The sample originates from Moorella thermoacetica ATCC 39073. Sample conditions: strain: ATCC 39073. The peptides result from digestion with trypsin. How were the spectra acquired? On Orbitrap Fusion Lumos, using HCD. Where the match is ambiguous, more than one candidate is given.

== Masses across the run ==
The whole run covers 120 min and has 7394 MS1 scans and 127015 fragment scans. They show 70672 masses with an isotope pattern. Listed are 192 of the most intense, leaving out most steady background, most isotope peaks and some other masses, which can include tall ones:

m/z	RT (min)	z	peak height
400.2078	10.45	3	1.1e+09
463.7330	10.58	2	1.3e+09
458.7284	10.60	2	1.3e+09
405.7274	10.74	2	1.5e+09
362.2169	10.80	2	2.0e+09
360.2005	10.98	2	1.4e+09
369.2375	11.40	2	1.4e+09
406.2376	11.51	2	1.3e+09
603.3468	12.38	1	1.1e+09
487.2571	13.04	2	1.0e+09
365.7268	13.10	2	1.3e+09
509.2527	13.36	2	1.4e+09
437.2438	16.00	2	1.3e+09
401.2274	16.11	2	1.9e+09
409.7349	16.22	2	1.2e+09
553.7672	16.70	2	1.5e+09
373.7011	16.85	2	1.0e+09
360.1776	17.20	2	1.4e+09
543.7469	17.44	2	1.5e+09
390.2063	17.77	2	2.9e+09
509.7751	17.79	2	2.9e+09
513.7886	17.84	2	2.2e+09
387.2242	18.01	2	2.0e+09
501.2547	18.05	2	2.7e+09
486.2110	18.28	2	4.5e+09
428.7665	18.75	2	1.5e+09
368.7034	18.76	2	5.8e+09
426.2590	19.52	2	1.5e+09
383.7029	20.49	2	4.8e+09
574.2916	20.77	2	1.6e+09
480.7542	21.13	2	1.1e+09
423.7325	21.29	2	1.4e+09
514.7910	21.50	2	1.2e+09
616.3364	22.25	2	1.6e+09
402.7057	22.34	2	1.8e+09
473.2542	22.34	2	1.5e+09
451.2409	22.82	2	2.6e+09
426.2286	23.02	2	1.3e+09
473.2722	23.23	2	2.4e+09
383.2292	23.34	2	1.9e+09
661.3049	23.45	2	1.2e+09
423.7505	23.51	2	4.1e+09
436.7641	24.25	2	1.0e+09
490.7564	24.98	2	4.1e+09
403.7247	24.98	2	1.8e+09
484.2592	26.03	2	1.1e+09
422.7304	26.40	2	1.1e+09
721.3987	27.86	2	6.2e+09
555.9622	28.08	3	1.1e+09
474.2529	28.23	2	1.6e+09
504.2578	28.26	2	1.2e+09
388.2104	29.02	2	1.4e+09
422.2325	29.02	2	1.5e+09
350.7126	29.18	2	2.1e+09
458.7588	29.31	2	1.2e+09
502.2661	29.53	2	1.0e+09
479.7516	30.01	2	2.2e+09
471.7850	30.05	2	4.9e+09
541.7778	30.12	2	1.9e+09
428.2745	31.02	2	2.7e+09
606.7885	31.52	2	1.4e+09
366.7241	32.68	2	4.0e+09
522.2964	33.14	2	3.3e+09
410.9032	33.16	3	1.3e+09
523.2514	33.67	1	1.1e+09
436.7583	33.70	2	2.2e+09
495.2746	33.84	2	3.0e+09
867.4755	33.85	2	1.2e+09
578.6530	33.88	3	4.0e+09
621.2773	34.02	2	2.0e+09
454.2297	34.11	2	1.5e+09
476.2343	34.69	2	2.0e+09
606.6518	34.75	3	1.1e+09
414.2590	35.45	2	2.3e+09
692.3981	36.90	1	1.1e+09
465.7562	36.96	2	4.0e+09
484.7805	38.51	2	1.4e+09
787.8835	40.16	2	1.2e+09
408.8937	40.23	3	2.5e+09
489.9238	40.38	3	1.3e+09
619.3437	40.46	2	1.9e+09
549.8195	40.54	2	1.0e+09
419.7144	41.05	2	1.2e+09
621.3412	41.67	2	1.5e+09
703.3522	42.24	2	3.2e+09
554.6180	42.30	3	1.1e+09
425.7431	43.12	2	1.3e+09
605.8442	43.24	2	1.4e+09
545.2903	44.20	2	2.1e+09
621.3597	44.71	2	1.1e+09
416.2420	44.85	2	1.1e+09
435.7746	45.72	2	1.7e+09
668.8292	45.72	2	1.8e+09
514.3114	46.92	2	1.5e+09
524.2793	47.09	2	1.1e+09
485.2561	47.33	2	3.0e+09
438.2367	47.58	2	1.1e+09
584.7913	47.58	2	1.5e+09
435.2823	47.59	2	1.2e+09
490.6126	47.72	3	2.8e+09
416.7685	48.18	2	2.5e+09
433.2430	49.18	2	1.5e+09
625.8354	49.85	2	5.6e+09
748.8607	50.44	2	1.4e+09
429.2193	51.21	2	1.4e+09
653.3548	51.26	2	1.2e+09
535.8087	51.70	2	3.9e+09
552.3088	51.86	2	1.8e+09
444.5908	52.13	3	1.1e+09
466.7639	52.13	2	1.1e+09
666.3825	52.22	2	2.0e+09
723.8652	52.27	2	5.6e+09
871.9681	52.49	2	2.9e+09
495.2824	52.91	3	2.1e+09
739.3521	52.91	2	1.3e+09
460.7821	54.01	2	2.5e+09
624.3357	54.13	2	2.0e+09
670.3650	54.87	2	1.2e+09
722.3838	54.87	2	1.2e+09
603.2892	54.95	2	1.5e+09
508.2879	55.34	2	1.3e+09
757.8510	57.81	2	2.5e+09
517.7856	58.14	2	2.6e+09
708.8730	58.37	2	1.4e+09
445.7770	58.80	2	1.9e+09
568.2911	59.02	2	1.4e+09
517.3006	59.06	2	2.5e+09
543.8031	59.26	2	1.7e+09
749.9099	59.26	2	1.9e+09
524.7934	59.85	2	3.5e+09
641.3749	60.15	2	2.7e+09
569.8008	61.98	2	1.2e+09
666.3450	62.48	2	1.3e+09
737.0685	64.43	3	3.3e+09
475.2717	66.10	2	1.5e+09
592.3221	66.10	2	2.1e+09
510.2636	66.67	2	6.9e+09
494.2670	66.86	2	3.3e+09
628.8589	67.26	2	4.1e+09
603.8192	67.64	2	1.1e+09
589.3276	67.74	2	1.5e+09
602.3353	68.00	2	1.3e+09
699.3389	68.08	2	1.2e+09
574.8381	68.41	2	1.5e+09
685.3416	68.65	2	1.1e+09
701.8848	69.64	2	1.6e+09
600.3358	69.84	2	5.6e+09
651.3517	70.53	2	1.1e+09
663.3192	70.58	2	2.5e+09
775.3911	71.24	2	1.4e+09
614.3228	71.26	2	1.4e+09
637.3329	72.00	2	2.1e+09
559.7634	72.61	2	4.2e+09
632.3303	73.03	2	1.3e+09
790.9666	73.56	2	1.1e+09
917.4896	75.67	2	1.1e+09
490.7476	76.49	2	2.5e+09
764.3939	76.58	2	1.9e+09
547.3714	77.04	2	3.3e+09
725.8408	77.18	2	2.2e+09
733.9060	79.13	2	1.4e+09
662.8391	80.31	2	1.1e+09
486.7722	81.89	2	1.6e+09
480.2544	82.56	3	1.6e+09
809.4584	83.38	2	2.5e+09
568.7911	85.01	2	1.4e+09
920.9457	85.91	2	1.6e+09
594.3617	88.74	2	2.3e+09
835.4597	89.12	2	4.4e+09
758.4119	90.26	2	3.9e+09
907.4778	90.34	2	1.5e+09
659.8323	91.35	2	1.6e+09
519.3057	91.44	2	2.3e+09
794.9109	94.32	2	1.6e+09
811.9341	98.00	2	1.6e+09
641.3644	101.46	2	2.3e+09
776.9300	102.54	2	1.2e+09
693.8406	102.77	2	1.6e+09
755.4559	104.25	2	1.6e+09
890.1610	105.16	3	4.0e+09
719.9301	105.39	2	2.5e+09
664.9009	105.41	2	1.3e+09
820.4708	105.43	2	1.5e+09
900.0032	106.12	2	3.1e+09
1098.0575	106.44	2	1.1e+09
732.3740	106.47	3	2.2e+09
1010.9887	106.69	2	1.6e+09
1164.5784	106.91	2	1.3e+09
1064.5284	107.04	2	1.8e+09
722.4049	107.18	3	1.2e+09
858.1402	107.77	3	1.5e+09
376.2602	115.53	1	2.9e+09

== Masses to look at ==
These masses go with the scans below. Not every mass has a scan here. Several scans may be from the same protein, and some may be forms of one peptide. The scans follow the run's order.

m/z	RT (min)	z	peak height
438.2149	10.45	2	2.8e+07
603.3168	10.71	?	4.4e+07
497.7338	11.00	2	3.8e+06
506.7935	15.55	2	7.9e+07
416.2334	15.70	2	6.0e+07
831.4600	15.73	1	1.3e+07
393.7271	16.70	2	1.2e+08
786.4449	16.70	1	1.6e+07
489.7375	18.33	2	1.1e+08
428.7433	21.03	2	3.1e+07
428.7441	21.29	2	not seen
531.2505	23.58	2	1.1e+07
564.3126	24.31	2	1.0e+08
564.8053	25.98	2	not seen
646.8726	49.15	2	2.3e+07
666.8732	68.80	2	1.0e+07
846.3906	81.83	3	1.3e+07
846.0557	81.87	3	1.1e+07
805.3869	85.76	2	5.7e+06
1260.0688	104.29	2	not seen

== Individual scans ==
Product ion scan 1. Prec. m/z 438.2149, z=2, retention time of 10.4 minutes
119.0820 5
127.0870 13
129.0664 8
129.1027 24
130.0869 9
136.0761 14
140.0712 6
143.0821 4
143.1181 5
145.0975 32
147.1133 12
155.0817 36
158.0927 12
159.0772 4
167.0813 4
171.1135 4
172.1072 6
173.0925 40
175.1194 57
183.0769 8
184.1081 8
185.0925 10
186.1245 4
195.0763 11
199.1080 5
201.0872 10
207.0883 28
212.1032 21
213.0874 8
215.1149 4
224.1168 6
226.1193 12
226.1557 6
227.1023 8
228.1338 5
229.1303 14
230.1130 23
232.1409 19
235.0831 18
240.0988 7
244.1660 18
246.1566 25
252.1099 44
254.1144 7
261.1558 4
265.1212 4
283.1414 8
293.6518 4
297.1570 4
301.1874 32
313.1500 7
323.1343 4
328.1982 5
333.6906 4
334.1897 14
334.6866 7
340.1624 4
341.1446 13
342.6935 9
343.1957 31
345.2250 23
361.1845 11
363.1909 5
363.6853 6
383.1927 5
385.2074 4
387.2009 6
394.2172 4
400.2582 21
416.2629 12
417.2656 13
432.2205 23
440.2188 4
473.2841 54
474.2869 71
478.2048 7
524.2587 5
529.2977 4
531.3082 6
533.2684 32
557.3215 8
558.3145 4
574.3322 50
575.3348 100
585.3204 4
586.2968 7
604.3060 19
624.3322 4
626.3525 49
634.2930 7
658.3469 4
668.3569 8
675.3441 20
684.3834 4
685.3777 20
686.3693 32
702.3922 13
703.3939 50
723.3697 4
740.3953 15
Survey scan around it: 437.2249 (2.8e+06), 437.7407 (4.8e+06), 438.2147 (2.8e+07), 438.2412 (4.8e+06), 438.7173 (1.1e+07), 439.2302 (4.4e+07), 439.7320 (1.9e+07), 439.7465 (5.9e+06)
Ion assignments: y1 +R (175.1194); y2 +G (232.1409); y3 +E (361.1845); y4 +A (432.2205); y5 +T (533.2684); y6 +A (604.3060); y7 +A (675.3441); b2 +EA (201.0872); y1-NH3 (158.0927); y2-NH3 (215.1149); y6-H2O (586.2968); y6-H2O²⁺ (293.6518); b2-H2O (183.0769); b3-H2O (254.1144); a2 (173.0925)
Interpretation: EAAATAEGR (confident)
Protein: 4Fe-4S ferredoxin, iron-sulfur binding protein (Moth_0814, Q2RKA8)
Further peaks fit a co-eluting peptide: ATQTGAVAR/2 at m/z 437.74, with y2 (246.1566); y3 (345.2250); y4 (416.2629); y5 (473.2841); y6 (574.3322); y7 (702.3922)

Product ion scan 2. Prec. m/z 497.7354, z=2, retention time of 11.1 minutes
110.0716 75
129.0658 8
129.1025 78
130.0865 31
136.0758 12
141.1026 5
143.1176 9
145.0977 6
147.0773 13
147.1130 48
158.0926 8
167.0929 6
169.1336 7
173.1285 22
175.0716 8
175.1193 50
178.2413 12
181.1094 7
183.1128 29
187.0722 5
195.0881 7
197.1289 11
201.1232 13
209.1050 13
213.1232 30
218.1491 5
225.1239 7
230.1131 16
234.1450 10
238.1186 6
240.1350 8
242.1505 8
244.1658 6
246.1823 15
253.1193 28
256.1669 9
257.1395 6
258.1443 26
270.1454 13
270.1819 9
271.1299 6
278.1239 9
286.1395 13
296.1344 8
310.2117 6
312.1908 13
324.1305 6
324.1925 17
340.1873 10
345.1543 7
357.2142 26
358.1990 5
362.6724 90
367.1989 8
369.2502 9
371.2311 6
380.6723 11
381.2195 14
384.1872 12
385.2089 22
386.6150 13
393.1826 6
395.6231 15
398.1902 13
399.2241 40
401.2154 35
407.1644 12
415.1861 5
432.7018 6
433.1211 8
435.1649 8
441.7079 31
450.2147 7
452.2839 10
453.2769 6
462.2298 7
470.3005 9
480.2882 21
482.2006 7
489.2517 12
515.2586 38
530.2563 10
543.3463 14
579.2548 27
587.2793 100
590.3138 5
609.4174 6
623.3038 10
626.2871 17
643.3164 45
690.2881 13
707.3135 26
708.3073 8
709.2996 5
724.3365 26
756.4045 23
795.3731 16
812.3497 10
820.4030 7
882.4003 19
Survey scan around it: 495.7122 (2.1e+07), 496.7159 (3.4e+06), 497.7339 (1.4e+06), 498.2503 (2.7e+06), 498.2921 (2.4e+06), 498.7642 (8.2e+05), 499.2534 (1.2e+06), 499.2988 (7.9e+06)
Ion assignments: y1 +R (175.1193); y3 +QM[Oxidation] (450.2147); y4 +E (579.2548); y5 +Q (707.3135); y6 +L (820.4030); b2 +SS (175.0716); y1-NH3 (158.0926); y4-CH4SO (515.2586); y5-CH4SO (643.3164); y5-NH3 (690.2881); y5-H2O²⁺ (345.1543); y6-CH4SO (756.4045); b3-H2O (270.1454); a2 (147.0773)
Interpretation: SSLQEQM[Oxidation]R (fairly confident)
Protein: 4Fe-4S ferredoxin, iron-sulfur binding protein (Moth_0814, Q2RKA8)

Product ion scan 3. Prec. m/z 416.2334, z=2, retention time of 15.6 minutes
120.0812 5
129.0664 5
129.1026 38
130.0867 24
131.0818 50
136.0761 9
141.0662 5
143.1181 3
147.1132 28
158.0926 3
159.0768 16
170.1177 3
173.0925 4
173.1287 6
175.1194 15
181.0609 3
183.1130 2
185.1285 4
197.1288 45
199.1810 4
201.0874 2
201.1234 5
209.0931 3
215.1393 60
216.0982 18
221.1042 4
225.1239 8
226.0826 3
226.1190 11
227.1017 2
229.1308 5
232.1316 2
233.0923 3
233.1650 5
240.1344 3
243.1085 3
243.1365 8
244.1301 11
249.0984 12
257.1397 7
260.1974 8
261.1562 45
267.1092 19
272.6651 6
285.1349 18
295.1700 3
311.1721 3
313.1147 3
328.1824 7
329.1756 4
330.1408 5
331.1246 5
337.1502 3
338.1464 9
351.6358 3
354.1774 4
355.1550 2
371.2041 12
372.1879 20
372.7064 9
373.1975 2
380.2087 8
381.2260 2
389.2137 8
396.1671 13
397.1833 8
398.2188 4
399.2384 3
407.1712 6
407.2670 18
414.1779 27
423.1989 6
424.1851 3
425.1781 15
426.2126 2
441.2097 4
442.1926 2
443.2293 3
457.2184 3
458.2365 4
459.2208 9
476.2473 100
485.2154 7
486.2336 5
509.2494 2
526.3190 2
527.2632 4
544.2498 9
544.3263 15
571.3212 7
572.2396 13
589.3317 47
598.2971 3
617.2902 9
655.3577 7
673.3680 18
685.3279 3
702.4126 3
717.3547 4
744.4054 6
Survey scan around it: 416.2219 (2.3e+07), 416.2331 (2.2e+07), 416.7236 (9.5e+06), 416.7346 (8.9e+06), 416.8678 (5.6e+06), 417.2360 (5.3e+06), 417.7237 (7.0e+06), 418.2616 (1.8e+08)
Ion assignments: y1 +K (147.1132); y2 +N (261.1562); y3 +Q (389.2137); y4 +S (476.2473); y5 +L (589.3317); y5²⁺ (295.1700); y6 +L (702.4126); b2 +EL (243.1365); y1-H2O (129.1026); y1-NH3 (130.0867); y2-NH3 (244.1301); y3-H2O (371.2041); y3-NH3 (372.1879); y4-H2O (458.2365); y4-NH3 (459.2208); y5-H2O (571.3212); b2-H2O (225.1239); a2 (215.1393); internal SQN (330.1408); internal LSQN (443.2293)
Interpretation: ELLSQNK (confident)
Protein: 4Fe-4S ferredoxin, iron-sulfur binding protein (Moth_0814, Q2RKA8)

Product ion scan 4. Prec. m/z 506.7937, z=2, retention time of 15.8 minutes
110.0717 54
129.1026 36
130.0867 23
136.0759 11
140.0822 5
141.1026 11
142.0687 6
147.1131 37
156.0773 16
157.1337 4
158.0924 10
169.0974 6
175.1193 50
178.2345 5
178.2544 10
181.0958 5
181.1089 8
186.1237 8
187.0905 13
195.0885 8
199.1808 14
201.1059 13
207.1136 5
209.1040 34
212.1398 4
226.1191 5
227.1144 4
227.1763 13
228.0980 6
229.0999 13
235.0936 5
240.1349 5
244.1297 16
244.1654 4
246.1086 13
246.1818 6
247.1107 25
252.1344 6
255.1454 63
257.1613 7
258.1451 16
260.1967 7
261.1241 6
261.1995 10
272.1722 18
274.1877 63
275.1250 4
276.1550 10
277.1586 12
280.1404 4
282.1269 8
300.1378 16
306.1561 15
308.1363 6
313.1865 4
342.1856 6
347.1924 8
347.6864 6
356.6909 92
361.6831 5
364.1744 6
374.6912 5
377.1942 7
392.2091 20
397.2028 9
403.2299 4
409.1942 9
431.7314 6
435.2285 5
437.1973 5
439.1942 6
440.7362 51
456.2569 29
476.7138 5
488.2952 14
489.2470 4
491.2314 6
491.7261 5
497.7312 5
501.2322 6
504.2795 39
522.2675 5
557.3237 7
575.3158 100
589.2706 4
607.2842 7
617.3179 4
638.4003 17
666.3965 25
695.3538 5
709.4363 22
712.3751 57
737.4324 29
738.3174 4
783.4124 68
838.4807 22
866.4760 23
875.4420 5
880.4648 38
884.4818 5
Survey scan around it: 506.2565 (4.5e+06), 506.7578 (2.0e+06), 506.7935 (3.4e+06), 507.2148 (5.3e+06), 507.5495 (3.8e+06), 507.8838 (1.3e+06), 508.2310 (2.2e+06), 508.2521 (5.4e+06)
Ion assignments: y1 +K (147.1131); y2 +E (276.1550); y3 +A (347.1924); y5 +PL (557.3237); b4 (456.2569); b5²⁺ +P (277.1586); b6 +L (666.3965); b7 +A (737.4324); b8 +E (866.4760); y1-H2O (129.1026); y1-NH3 (130.0867); y2-H2O (258.1451); a6 (638.4003); a7 (709.4363); a8 (838.4807)
Interpretation: RAEVPLAEK (confident)
Protein: 4Fe-4S ferredoxin, iron-sulfur binding protein (Moth_0814, Q2RKA8)

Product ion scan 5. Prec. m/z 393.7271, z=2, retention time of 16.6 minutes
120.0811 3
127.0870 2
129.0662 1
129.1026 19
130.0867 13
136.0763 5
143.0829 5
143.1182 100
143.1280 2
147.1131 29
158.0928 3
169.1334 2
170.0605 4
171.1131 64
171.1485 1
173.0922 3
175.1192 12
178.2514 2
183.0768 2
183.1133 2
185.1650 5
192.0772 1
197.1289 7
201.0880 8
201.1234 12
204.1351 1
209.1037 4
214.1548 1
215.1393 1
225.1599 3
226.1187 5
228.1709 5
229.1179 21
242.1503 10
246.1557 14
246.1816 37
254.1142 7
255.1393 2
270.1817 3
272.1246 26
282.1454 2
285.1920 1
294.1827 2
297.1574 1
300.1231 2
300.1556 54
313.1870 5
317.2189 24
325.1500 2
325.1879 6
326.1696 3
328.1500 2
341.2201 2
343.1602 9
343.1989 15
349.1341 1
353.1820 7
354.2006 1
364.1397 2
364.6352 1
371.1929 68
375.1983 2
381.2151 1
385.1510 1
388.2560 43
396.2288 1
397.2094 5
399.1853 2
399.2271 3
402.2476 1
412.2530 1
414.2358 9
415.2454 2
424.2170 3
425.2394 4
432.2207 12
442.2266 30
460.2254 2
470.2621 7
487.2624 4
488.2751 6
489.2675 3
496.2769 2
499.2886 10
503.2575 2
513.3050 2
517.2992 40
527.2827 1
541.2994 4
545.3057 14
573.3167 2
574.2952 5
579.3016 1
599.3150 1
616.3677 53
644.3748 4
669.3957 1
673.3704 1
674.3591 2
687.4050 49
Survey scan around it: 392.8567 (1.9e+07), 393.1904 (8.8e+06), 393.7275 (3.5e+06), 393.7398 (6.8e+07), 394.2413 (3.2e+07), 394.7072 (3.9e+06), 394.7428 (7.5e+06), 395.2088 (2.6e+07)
Ion assignments: y1 +R (175.1192); y2 +A (246.1557); y3 +E (375.1983); y4 +G (432.2207); y5 +L (545.3057); y6 +V (644.3748); b2 +AA (143.0829); b3 +V (242.1503); b5 +LG (412.2530); b6 +E (541.2994); y1-NH3 (158.0928); a3 (214.1548); a6 (513.3050)
Interpretation: AAVLGEAR (fairly confident)
Protein: 4Fe-4S ferredoxin, iron-sulfur binding protein (Moth_0814, Q2RKA8)

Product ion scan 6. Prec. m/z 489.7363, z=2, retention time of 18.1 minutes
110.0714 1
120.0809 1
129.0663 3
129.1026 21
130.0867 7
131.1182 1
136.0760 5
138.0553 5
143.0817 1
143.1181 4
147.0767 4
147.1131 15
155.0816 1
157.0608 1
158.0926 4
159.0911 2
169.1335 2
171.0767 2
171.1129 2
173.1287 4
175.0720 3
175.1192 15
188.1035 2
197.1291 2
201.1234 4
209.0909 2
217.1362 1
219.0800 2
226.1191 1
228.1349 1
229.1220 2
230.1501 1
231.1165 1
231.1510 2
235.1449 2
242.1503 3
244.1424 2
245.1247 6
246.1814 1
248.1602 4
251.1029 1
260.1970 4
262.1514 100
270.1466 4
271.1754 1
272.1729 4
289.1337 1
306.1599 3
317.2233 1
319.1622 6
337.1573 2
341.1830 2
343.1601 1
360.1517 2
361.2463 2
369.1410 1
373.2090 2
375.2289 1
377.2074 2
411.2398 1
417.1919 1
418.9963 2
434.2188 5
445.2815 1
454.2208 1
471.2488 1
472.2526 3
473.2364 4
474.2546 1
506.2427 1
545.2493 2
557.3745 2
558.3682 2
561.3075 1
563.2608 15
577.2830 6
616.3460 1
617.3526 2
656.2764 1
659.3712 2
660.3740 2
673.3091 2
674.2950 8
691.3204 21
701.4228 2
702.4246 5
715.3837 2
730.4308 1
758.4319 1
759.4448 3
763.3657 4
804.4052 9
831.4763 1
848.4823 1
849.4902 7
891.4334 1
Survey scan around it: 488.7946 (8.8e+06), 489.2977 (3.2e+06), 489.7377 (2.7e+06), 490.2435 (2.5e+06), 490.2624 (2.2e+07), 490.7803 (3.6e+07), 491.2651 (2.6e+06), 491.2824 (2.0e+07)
Relative to scan 2, the neutral mass is about 16.00 Da lighter. Recurring here: scan 2's b2 and y1. Moved by the same mass: that scan's y3 to 434.2188, y4 to 563.2608, y5 to 691.3204, y6 to 804.4052.
Ion assignments: y1 +R (175.1192); y2 +M (306.1599); y3 +Q (434.2188); y4 +E (563.2608); y5 +Q (691.3204); y6 +L (804.4052); y7 +S (891.4334); b2 +SS (175.0720); y1-NH3 (158.0926); y2-NH3 (289.1337); y3-NH3 (417.1919); y4-H2O (545.2493); y5-NH3 (674.2950); y5-H2O²⁺ (337.1573); b2-H2O (157.0608); b3-H2O (270.1466); a2 (147.0767)
Interpretation: SSLQEQMR (confident)
Protein: 4Fe-4S ferredoxin, iron-sulfur binding protein (Moth_0814, Q2RKA8)

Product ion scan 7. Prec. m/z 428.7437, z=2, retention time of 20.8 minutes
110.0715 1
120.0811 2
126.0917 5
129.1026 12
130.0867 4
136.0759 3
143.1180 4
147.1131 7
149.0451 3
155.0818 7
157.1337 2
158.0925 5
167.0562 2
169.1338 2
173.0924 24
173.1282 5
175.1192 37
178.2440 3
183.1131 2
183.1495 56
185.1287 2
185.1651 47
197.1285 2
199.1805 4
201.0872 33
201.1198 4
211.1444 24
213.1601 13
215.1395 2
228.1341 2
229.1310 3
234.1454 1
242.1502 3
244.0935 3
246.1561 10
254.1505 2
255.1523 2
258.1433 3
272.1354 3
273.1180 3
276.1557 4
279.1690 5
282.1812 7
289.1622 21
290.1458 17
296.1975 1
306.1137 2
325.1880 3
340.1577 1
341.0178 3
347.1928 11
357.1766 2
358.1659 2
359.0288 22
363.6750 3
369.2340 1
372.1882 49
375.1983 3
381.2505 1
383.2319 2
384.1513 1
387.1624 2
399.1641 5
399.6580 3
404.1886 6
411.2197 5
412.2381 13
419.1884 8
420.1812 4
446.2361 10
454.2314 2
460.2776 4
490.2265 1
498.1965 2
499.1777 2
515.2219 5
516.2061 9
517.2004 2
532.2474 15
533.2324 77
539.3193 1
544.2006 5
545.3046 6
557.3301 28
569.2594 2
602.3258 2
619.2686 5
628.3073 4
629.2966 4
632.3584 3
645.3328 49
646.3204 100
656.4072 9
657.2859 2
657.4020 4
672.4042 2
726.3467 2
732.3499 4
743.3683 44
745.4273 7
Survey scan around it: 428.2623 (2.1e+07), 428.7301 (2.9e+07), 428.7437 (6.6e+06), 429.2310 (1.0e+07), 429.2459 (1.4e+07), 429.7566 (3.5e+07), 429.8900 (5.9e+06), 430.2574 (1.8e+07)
Against scan 4, this peptide measures about 156.10 Da lighter. Recurring here: scan 4's y1, y2, y3 and y5.
Ion assignments: y1 +K (147.1131); y2 +E (276.1557); y3 +A (347.1928); y4 +L (460.2776); y5 +P (557.3301); y5²⁺ (279.1690); b2 +AE (201.0872); y1-H2O (129.1026); y1-NH3 (130.0867); y2-H2O (258.1433); y5-H2O (539.3193); a2 (173.0924)
Interpretation: AEVPLAEK (fairly confident)
Protein: 4Fe-4S ferredoxin, iron-sulfur binding protein (Moth_0814, Q2RKA8)
Further peaks fit a co-eluting peptide: LPLNEDR/2 at m/z 428.73, with y1 (175.1192); b2 (211.1444); y2 (290.1458); y3 (419.1884); y4 (533.2324); y5 (646.3204); y6 (743.3683)

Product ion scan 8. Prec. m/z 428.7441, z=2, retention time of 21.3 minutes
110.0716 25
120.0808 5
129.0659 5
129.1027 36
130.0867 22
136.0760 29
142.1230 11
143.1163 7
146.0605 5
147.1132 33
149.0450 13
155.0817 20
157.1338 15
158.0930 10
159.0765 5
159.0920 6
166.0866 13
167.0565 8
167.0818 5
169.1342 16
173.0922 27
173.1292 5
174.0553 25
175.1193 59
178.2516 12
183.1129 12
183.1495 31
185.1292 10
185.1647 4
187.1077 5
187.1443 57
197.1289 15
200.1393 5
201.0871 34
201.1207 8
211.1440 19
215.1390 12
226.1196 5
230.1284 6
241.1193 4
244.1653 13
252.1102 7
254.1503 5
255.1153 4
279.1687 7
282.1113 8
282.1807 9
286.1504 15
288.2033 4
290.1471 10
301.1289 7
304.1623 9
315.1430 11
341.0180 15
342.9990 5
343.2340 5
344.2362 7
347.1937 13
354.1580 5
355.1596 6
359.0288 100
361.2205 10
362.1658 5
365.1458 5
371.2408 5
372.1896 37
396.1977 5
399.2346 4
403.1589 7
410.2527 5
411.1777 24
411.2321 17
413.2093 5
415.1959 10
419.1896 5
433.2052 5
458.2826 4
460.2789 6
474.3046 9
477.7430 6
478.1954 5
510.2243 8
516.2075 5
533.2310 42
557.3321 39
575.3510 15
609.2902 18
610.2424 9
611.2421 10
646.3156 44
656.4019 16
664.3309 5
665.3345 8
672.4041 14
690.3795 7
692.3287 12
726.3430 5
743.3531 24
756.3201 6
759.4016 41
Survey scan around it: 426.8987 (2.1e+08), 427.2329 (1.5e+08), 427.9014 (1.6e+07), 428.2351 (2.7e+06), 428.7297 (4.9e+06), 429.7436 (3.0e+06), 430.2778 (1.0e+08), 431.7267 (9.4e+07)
Same precursor as scan 7. Recurring here: that scan's b2, y1, y3, y4, y5 and y5²⁺.
Ion assignments: y1 +K (147.1132); y3 +AE (347.1937); y4 +L (460.2789); y5 +P (557.3321); y5²⁺ (279.1687); y6 +V (656.4019); b2 +AE (201.0871); y1-H2O (129.1027); y1-NH3 (130.0867); a2 (173.0922)
Interpretation: AEVPLAEK (fairly confident)
Protein: 4Fe-4S ferredoxin, iron-sulfur binding protein (Moth_0814, Q2RKA8)

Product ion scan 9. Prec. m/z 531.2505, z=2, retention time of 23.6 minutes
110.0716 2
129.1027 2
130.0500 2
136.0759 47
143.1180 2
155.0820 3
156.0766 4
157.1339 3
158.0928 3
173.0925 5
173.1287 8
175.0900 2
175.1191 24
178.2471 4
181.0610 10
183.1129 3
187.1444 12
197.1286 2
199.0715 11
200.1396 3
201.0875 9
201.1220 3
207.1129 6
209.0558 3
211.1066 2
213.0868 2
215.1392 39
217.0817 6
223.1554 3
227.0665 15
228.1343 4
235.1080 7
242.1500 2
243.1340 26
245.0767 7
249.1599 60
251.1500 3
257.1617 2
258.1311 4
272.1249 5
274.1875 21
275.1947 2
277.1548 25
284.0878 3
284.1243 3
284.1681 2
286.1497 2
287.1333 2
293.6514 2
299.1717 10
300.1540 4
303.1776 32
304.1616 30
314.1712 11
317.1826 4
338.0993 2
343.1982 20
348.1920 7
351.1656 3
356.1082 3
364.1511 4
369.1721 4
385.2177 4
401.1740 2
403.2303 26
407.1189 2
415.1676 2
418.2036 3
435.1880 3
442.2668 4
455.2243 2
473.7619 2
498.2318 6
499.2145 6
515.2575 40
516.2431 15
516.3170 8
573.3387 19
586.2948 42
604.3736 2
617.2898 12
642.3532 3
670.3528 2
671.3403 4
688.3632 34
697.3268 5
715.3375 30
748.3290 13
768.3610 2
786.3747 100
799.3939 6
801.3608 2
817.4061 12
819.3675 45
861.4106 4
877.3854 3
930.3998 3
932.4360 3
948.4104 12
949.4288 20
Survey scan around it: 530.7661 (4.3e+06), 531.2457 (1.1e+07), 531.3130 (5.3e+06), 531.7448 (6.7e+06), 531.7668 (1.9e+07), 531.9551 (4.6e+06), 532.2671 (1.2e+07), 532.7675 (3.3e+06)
Ion assignments: y1 +R (175.1191); y2 +E (304.1616); y4 +PD (516.2431); y5 +T (617.2898); y6 +M (748.3290); y7 +A (819.3675); y8 +E (948.4104); b2 +IE (243.1340); b3 +A (314.1712); y1-NH3 (158.0928); y2-H2O (286.1497); y2-NH3 (287.1333); y3-H2O (401.1740); y4-H2O (498.2318); y4-NH3 (499.2145); y7-H2O (801.3608); y8-H2O (930.3998); a2 (215.1392)
Interpretation: IEAMTPDER (confident)
Protein: 4Fe-4S ferredoxin, iron-sulfur binding protein (Moth_0814, Q2RKA8)
Further peaks fit a co-eluting peptide: EDEDGIEVR/2 at m/z 531.24, with b2 (245.0767); y2 (274.1875); y3 (403.2303); y4 (516.3170); y5 (573.3387); y6 (688.3632); y7 (817.4061); y8 (932.4360)

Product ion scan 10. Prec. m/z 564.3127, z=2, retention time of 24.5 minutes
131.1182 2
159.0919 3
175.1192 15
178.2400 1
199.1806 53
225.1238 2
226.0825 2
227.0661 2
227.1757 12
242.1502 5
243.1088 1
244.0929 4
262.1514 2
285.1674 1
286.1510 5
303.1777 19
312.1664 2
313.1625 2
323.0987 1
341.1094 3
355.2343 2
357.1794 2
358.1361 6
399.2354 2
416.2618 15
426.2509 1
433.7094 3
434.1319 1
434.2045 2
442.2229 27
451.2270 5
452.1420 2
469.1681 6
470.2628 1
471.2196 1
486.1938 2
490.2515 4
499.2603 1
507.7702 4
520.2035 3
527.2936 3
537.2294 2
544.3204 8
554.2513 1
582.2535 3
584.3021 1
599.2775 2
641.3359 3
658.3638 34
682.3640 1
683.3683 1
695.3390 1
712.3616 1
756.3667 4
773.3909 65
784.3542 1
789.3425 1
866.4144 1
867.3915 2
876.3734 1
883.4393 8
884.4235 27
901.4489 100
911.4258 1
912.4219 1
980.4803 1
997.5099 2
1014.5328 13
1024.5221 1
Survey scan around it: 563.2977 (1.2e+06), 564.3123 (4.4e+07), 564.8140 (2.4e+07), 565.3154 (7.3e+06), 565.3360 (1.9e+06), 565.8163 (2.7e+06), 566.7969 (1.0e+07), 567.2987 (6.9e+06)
Ion assignments: y1 +R (175.1192); y2 +Q (303.1777); y3 +I (416.2618); y4 +Q (544.3204); y5 +N (658.3638); y6 +D (773.3909); y7 +Q (901.4489); y7²⁺ (451.2270); y8 +L (1014.5328); y8²⁺ (507.7702); b2 +LL (227.1757); b3 +Q (355.2343); b4 +D (470.2628); b5 +N (584.3021); b6 +Q (712.3616); y2-H2O (285.1674); y2-NH3 (286.1510); y3-NH3 (399.2354); y4-NH3 (527.2936); y5-NH3 (641.3359); y6-NH3 (756.3667); y7-H2O (883.4393); y7-NH3 (884.4235); y7-H2O²⁺ (442.2229); y8-NH3 (997.5099); y8-NH3²⁺ (499.2603); b6-NH3 (695.3390); a2 (199.1806); internal LQ (242.1502); internal NQ (243.1088); internal QD (244.0929); internal LQD (357.1794); internal QDN (358.1361); internal LQDN (471.2196); internal QDNQ (486.1938)
Interpretation: LLQDNQIQR (confident)
Protein: 4Fe-4S ferredoxin, iron-sulfur binding protein (Moth_0814, Q2RKA8)

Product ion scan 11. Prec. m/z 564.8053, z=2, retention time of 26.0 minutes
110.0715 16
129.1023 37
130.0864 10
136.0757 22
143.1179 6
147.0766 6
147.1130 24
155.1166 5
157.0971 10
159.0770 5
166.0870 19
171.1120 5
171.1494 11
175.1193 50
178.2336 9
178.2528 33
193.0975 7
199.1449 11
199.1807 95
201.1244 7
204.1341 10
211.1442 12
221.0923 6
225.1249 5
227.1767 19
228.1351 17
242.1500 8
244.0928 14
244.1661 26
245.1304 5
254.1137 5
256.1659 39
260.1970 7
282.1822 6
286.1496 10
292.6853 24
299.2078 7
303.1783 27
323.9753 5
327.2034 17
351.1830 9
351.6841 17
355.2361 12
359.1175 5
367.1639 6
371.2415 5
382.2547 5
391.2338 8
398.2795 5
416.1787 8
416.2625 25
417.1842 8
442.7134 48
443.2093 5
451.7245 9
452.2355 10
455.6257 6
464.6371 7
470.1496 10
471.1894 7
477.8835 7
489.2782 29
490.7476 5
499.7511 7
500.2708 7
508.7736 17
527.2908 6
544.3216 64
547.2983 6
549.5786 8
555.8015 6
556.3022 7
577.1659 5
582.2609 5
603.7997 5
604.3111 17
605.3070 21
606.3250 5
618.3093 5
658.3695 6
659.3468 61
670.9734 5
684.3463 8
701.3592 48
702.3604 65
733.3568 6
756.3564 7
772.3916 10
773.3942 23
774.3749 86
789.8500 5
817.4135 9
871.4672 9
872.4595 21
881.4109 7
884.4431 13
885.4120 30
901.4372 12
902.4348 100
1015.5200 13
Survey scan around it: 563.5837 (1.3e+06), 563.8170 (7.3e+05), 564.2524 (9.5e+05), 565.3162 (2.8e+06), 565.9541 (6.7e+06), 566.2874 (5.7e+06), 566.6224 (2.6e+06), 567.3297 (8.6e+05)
Against scan 10, this peptide measures about 0.99 Da heavier. Recurring here: that scan's b2, b3, y1, y2, y3 and y4. Moved by the same mass, divided by the ion's charge: scan 10's y5 to 659.3468, y6 to 774.3749, y7 to 902.4348, y7²⁺ to 451.7245, y8 to 1015.5200.
Ion assignments: y1 +R (175.1193); y2 +Q (303.1783); y3 +I (416.2625); y4 +Q (544.3216); y5 +N[Deamidated] (659.3468); y6 +D (774.3749); y7 +Q (902.4348); y7²⁺ (451.7245); y8 +L (1015.5200); b2 +LL (227.1767); b3 +Q (355.2361); y2-NH3 (286.1496); y4-NH3 (527.2908); y7-NH3 (885.4120); y7-H2O²⁺ (442.7134); y7-NH3²⁺ (443.2093); y8-NH3²⁺ (499.7511); a2 (199.1807); p-H2O²⁺ (555.8015); internal LQ (242.1500); internal QD (244.0928); internal QDN[Deamidated] (359.1175); p-H2O²⁺ 13C (556.3022)
Interpretation: LLQDN[Deamidated]QIQR (confident)
Protein: 4Fe-4S ferredoxin, iron-sulfur binding protein (Moth_0814, Q2RKA8)

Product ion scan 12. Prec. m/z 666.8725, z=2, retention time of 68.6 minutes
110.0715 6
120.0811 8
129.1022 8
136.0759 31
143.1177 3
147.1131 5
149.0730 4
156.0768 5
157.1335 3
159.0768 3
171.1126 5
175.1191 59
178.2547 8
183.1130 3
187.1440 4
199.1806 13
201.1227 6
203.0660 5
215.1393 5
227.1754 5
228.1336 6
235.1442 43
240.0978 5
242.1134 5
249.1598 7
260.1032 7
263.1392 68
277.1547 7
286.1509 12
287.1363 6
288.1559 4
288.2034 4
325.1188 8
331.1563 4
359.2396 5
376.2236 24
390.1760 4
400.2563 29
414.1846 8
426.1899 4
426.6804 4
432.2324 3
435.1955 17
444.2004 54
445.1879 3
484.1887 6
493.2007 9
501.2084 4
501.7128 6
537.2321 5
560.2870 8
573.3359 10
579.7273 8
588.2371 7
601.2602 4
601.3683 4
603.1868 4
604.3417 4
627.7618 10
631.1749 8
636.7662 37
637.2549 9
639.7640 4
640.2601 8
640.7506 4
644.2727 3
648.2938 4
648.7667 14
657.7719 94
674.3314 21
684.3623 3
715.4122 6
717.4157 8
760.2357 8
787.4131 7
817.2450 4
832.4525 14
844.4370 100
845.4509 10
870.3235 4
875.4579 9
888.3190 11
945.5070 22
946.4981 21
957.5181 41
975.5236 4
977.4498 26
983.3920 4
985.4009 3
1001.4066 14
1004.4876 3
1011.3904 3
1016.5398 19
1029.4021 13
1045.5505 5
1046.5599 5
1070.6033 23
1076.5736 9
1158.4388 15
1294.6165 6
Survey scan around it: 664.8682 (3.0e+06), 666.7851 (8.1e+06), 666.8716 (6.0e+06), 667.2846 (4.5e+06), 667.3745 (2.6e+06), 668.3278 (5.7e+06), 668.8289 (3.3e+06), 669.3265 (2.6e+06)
Ion assignments: y1 +K (147.1131); y4 +PGV (400.2563); y5 +C[Carbamidomethyl] (560.2870); y6 +N (674.3314); y7 +I (787.4131); y8 +G (844.4370); y9 +I (957.5181); y10 +L (1070.6033); b2 +VY (263.1392); b3 +L (376.2236); y1-H2O (129.1022); a2 (235.1442); internal C[Carbamidomethyl]PGV (414.1846); internal GINC[Carbamidomethyl] (445.1879); imm Y (136.0759)
Interpretation: VYLIGINC[Carbamidomethyl]PGVK (confident)
Protein: 4Fe-4S ferredoxin, iron-sulfur binding protein (Moth_0814, Q2RKA8)
Further peaks fit a co-eluting peptide: SDLATENLEALR/2 at m/z 666.34, with y1 (175.1191); b2 (203.0660); y2 (288.2034); y3 (359.2396); y5 (601.3683); y6 (715.4122); y8 (945.5070); y9 (1016.5398)

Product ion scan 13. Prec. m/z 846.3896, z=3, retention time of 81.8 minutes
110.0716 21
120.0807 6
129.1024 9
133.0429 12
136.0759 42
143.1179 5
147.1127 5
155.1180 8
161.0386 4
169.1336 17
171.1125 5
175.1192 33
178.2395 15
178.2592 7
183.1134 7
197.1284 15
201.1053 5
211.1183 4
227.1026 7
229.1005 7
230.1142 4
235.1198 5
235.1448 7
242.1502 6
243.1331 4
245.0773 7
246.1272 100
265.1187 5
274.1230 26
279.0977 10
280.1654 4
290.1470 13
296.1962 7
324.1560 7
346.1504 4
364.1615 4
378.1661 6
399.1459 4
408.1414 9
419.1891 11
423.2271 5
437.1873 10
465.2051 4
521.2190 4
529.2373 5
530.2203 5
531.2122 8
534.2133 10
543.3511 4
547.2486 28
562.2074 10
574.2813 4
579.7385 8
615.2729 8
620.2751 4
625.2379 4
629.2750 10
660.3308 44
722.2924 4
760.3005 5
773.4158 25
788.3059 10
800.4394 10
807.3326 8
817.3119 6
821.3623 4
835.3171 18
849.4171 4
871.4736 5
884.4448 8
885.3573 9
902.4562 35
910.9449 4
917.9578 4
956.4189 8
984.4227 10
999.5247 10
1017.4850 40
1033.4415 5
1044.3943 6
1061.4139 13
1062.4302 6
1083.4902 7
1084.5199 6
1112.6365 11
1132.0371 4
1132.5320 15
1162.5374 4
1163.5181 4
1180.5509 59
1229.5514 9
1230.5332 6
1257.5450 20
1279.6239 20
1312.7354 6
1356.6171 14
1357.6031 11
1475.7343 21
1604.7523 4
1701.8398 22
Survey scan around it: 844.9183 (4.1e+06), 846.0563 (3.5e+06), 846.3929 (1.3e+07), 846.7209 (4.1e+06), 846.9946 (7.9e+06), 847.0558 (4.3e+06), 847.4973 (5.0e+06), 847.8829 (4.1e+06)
Ion assignments: y1 +R (175.1192); y2 +D (290.1470); y3 +E (419.1891); y4 +Q (547.2486); y5 +L (660.3308); y6 +L (773.4158); y7 +E (902.4562); y8 +D (1017.4850); y9 +Y (1180.5509); y10 +V (1279.6239); y12 +PV (1475.7343); y14 +PE (1701.8398); y18²⁺ (1132.0371); b2 +C[Carbamidomethyl]L (274.1230); b3 +Y (437.1873); b6 +C[Carbamidomethyl]TH (835.3171); b8 +PE (1061.4139); b8²⁺ (531.2122); b9²⁺ +P (579.7385); b10 +V (1257.5450); b10²⁺ (629.2750); b11 +V (1356.6171); y4-H2O (529.2373); y4-NH3 (530.2203); y4-H2O²⁺ (265.1187); y7-H2O (884.4448); y9-H2O (1162.5374); y9-NH3 (1163.5181); y15-H2O²⁺ (910.9449); b6-H2O (817.3119); b10-H2O²⁺ (620.2751); a1 (133.0429); a2 (246.1272); a6 (807.3326); a10 (1229.5514); internal PV-CO (169.1336); internal PV (197.1284); internal PE (227.1026); internal HP (235.1198); internal LQ (242.1502); internal EL (243.1331); internal DE (245.0773); internal YD (279.0977); internal PVV (296.1962); internal PEP (324.1560); internal HPE-H2O (346.1504); internal HPE (364.1615); internal VYD (378.1661); internal C[Carbamidomethyl]TH (399.1459); internal YDE (408.1414); internal PEPV (423.2271); internal YC[Carbamidomethyl]TH (562.2074); imm H (110.0716); imm Y (136.0759); y18²⁺ 13C (1132.5320)
Interpretation: C[Carbamidomethyl]LYC[Carbamidomethyl]THPEPVVYDELLQEDR with an M+1 precursor (confident)
Protein: 4Fe-4S ferredoxin, iron-sulfur binding protein (Moth_0814, Q2RKA8)

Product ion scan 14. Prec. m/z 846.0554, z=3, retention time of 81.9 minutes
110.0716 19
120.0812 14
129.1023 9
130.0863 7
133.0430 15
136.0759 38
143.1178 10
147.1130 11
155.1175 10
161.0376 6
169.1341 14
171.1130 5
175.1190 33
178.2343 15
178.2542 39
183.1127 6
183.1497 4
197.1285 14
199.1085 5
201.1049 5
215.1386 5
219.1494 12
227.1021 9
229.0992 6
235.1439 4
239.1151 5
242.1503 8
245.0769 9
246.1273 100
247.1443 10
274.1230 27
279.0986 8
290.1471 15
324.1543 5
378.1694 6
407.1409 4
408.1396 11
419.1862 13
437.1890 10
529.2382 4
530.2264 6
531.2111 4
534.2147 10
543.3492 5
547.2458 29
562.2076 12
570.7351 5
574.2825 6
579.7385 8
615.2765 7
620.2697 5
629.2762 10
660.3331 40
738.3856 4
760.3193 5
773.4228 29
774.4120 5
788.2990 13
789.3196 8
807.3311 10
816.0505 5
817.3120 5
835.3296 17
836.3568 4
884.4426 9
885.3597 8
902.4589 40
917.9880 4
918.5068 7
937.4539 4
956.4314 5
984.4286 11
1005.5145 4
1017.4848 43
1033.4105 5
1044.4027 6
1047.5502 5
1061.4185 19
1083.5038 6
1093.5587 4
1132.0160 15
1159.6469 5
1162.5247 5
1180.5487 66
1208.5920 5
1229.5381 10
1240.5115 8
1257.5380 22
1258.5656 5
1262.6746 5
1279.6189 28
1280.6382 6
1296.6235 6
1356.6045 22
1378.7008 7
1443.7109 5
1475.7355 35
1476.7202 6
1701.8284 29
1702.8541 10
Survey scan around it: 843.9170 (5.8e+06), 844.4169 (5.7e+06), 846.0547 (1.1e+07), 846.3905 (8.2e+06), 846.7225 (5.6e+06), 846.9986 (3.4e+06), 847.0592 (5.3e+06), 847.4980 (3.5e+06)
Ion assignments: y1 +R (175.1190); y2 +D (290.1471); y3 +E (419.1862); y4 +Q (547.2458); y5 +L (660.3331); y6 +L (773.4228); y7 +E (902.4589); y8 +D (1017.4848); y9 +Y (1180.5487); y10 +V (1279.6189); y11 +V (1378.7008); y12 +P (1475.7355); y12²⁺ (738.3856); y14 +PE (1701.8284); y18²⁺ (1132.0160); b2 +C[Carbamidomethyl]L (274.1230); b3 +Y (437.1890); b6 +C[Carbamidomethyl]TH (835.3296); b8 +PE (1061.4185); b8²⁺ (531.2111); b9²⁺ +P (579.7385); b10 +V (1257.5380); b10²⁺ (629.2762); b11 +V (1356.6045); y4-H2O (529.2382); y4-NH3 (530.2264); y7-H2O (884.4426); y9-H2O (1162.5247); b6-H2O (817.3120); b9-H2O²⁺ (570.7351); b10-H2O²⁺ (620.2697); a1 (133.0430); a2 (246.1273); a6 (807.3311); a10 (1229.5381); internal PV-CO (169.1341); internal PV (197.1285); internal PE-CO (199.1085); internal PE (227.1021); internal TH (239.1151); internal LQ (242.1503); internal DE (245.0769); internal YD (279.0986); internal PEP (324.1543); internal YDE (408.1396); internal YC[Carbamidomethyl]TH (562.2076); imm H (110.0716); imm Y (136.0759)
Interpretation: C[Carbamidomethyl]LYC[Carbamidomethyl]THPEPVVYDELLQEDR (confident)
Protein: 4Fe-4S ferredoxin, iron-sulfur binding protein (Moth_0814, Q2RKA8)

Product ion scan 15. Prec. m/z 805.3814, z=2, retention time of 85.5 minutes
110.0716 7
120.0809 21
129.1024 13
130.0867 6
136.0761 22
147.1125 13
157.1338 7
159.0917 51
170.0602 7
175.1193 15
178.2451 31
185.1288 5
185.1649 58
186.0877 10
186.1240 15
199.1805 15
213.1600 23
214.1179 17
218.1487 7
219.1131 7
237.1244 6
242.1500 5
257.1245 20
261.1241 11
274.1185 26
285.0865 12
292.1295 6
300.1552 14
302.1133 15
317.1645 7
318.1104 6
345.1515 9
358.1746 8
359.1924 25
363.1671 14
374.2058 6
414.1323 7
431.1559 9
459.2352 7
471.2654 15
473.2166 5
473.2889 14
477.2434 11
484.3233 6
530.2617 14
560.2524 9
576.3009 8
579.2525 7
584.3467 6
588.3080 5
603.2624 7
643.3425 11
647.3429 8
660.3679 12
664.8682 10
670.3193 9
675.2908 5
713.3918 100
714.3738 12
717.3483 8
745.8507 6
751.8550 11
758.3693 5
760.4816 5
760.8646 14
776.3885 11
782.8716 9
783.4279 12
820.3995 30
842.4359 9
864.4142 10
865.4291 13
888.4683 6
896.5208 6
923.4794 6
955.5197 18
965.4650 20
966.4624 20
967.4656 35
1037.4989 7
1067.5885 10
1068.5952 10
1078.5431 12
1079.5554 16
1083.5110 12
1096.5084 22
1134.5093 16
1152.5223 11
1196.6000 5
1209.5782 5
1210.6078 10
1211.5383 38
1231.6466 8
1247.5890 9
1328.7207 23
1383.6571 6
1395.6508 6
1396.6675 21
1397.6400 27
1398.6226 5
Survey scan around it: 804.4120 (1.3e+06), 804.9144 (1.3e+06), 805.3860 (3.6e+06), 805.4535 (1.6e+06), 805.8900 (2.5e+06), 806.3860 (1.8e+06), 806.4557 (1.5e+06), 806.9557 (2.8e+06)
Ion assignments: y1 +K (147.1125); y2 +A (218.1487); y6 (660.3679); y7 +C[Carbamidomethyl] (820.3995); y8 +F (967.4656); y9 +E (1096.5084); y10 +D (1211.5383); b2 +LV (213.1600); y1-H2O (129.1024); y1-NH3 (130.0867); y6-NH3 (643.3425); a2 (185.1649); internal WDE (431.1559); imm F (120.0809); imm W (159.0917)
Interpretation: LVWDEFC[Carbamidomethyl]TNNLAK (fairly confident)
Protein: 4Fe-4S ferredoxin, iron-sulfur binding protein (Moth_0814, Q2RKA8)
Further peaks fit a co-eluting peptide: LAPPYIIQAIGNPDK/2 at m/z 805.45, with b2 (185.1288); y3 (359.1924); y7 (714.3738); y8 (842.4359); b8 (896.5208); y9 (955.5197); y12 (1328.7207)

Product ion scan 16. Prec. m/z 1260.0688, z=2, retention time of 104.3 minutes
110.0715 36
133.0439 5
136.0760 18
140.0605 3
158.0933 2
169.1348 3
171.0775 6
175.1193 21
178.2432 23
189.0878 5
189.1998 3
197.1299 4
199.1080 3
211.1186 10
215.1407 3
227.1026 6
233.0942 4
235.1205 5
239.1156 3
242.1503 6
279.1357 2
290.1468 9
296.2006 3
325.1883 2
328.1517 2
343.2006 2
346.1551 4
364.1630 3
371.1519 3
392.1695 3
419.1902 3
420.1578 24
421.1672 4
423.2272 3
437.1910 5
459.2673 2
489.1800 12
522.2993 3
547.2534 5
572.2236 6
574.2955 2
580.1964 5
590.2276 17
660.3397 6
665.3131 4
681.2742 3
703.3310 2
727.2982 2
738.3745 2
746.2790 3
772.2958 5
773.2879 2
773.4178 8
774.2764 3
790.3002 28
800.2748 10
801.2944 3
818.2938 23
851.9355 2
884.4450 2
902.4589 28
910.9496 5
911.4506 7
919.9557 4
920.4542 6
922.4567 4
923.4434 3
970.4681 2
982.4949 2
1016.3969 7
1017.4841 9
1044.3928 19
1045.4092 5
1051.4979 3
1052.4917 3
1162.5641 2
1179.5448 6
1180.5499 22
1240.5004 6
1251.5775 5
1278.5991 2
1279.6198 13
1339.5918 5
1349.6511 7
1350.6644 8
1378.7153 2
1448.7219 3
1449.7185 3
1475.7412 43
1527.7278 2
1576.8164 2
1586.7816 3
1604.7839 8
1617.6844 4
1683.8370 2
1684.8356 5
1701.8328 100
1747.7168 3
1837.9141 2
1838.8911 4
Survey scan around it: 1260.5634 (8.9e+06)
Compared with scan 14, this peptide measures about 17.02 Da lighter. Shared peaks include that scan's y6, y7, y8, y9, y10, y12, y12²⁺ and y14. Moved by the same mass: that scan's b3 to 420.1578, b6 to 818.2938, b8 to 1044.3928, b10 to 1240.5004, b11 to 1339.5918.
Ion assignments: y1 +R (175.1193); y2 +D (290.1468); y3 +E (419.1902); y4 +Q (547.2534); y5 +L (660.3397); y6 +L (773.4178); y7 +E (902.4589); y8 +D (1017.4841); y9 +Y (1180.5499); y10 +V (1279.6198); y12 +PV (1475.7412); y12²⁺ (738.3745); y13 +E (1604.7839); y14 +P (1701.8328); y15 +H (1838.8911); y15²⁺ (919.9557); y16²⁺ +T (970.4681); b3 +C[Pyro-carbamidomethyl]LY (420.1578); b4 +C[Carbamidomethyl] (580.1964); b6 +TH (818.2938); b8 +PE (1044.3928); b10 +PV (1240.5004); b11 +V (1339.5918); b13 +YD (1617.6844); y1-NH3 (158.0933); y7-H2O (884.4450); y13-H2O (1586.7816); y14-H2O (1683.8370); y14-NH3 (1684.8356); y15-H2O²⁺ (910.9496); y15-NH3²⁺ (911.4506); y19-H2O²⁺ (1179.5448); b6-H2O (800.2748); a3 (392.1695); a6 (790.3002); a8 (1016.3969); internal PV-CO (169.1348); internal PV (197.1299); internal PE-CO (199.1080); internal TH-CO (211.1186); internal PE (227.1026); internal HP (235.1205); internal TH (239.1156); internal LQ (242.1503); internal HPE (364.1630); internal PEPV (423.2272); internal PVVYDE (703.3310); imm H (110.0715); imm C(cam) (133.0439); imm Y (136.0760); y15²⁺ 13C (920.4542)
Interpretation: C[Pyro-carbamidomethyl]LYC[Carbamidomethyl]THPEPVVYDELLQEDR (leaning)
Protein: 4Fe-4S ferredoxin, iron-sulfur binding protein (Moth_0814, Q2RKA8), if the peptide is right

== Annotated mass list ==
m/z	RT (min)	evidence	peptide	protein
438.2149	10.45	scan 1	EAAATAEGR	4Fe-4S ferredoxin, iron-sulfur binding protein (Q2RKA8)
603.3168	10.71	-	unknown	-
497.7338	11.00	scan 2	SSLQEQM[Oxidation]R	4Fe-4S ferredoxin, iron-sulfur binding protein (Q2RKA8)
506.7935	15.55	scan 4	RAEVPLAEK	4Fe-4S ferredoxin, iron-sulfur binding protein (Q2RKA8)
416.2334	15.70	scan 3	ELLSQNK	4Fe-4S ferredoxin, iron-sulfur binding protein (Q2RKA8)
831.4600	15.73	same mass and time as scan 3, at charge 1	ELLSQNK	4Fe-4S ferredoxin, iron-sulfur binding protein (Q2RKA8)
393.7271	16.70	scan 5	AAVLGEAR	4Fe-4S ferredoxin, iron-sulfur binding protein (Q2RKA8)
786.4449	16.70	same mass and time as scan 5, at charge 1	AAVLGEAR	4Fe-4S ferredoxin, iron-sulfur binding protein (Q2RKA8)
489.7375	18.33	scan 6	SSLQEQMR	4Fe-4S ferredoxin, iron-sulfur binding protein (Q2RKA8)
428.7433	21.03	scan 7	AEVPLAEK	4Fe-4S ferredoxin, iron-sulfur binding protein (Q2RKA8)
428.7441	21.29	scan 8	AEVPLAEK	4Fe-4S ferredoxin, iron-sulfur binding protein (Q2RKA8)
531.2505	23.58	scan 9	IEAMTPDER	4Fe-4S ferredoxin, iron-sulfur binding protein (Q2RKA8)
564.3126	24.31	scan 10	LLQDNQIQR	4Fe-4S ferredoxin, iron-sulfur binding protein (Q2RKA8)
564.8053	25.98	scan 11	LLQDN[Deamidated]QIQR	4Fe-4S ferredoxin, iron-sulfur binding protein (Q2RKA8)
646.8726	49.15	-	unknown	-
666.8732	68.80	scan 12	VYLIGINC[Carbamidomethyl]PGVK	4Fe-4S ferredoxin, iron-sulfur binding protein (Q2RKA8)
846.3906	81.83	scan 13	C[Carbamidomethyl]LYC[Carbamidomethyl]THPEPVVYDELLQEDR with an M+1 precursor	4Fe-4S ferredoxin, iron-sulfur binding protein (Q2RKA8)
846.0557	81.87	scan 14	C[Carbamidomethyl]LYC[Carbamidomethyl]THPEPVVYDELLQEDR	4Fe-4S ferredoxin, iron-sulfur binding protein (Q2RKA8)
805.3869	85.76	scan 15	LVWDEFC[Carbamidomethyl]TNNLAK	4Fe-4S ferredoxin, iron-sulfur binding protein (Q2RKA8)
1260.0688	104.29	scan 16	C[Pyro-carbamidomethyl]LYC[Carbamidomethyl]THPEPVVYDELLQEDR (uncertain)	4Fe-4S ferredoxin, iron-sulfur binding protein (Q2RKA8), if the peptide is right

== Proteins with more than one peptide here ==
- Scans 1, 2, 3, 4, 5, 6, 7, 8, 9, 10, 11, 12, 13, 14 and 15: 11 peptides of 4Fe-4S ferredoxin, iron-sulfur binding protein (Moth_0814, Q2RKA8). These scans cover residues 2-9, 14-20, 50-62, 89-97, 100-111, 116-152, 158-166 and 173-181 of its 303 residues. Scan 16 may belong here too.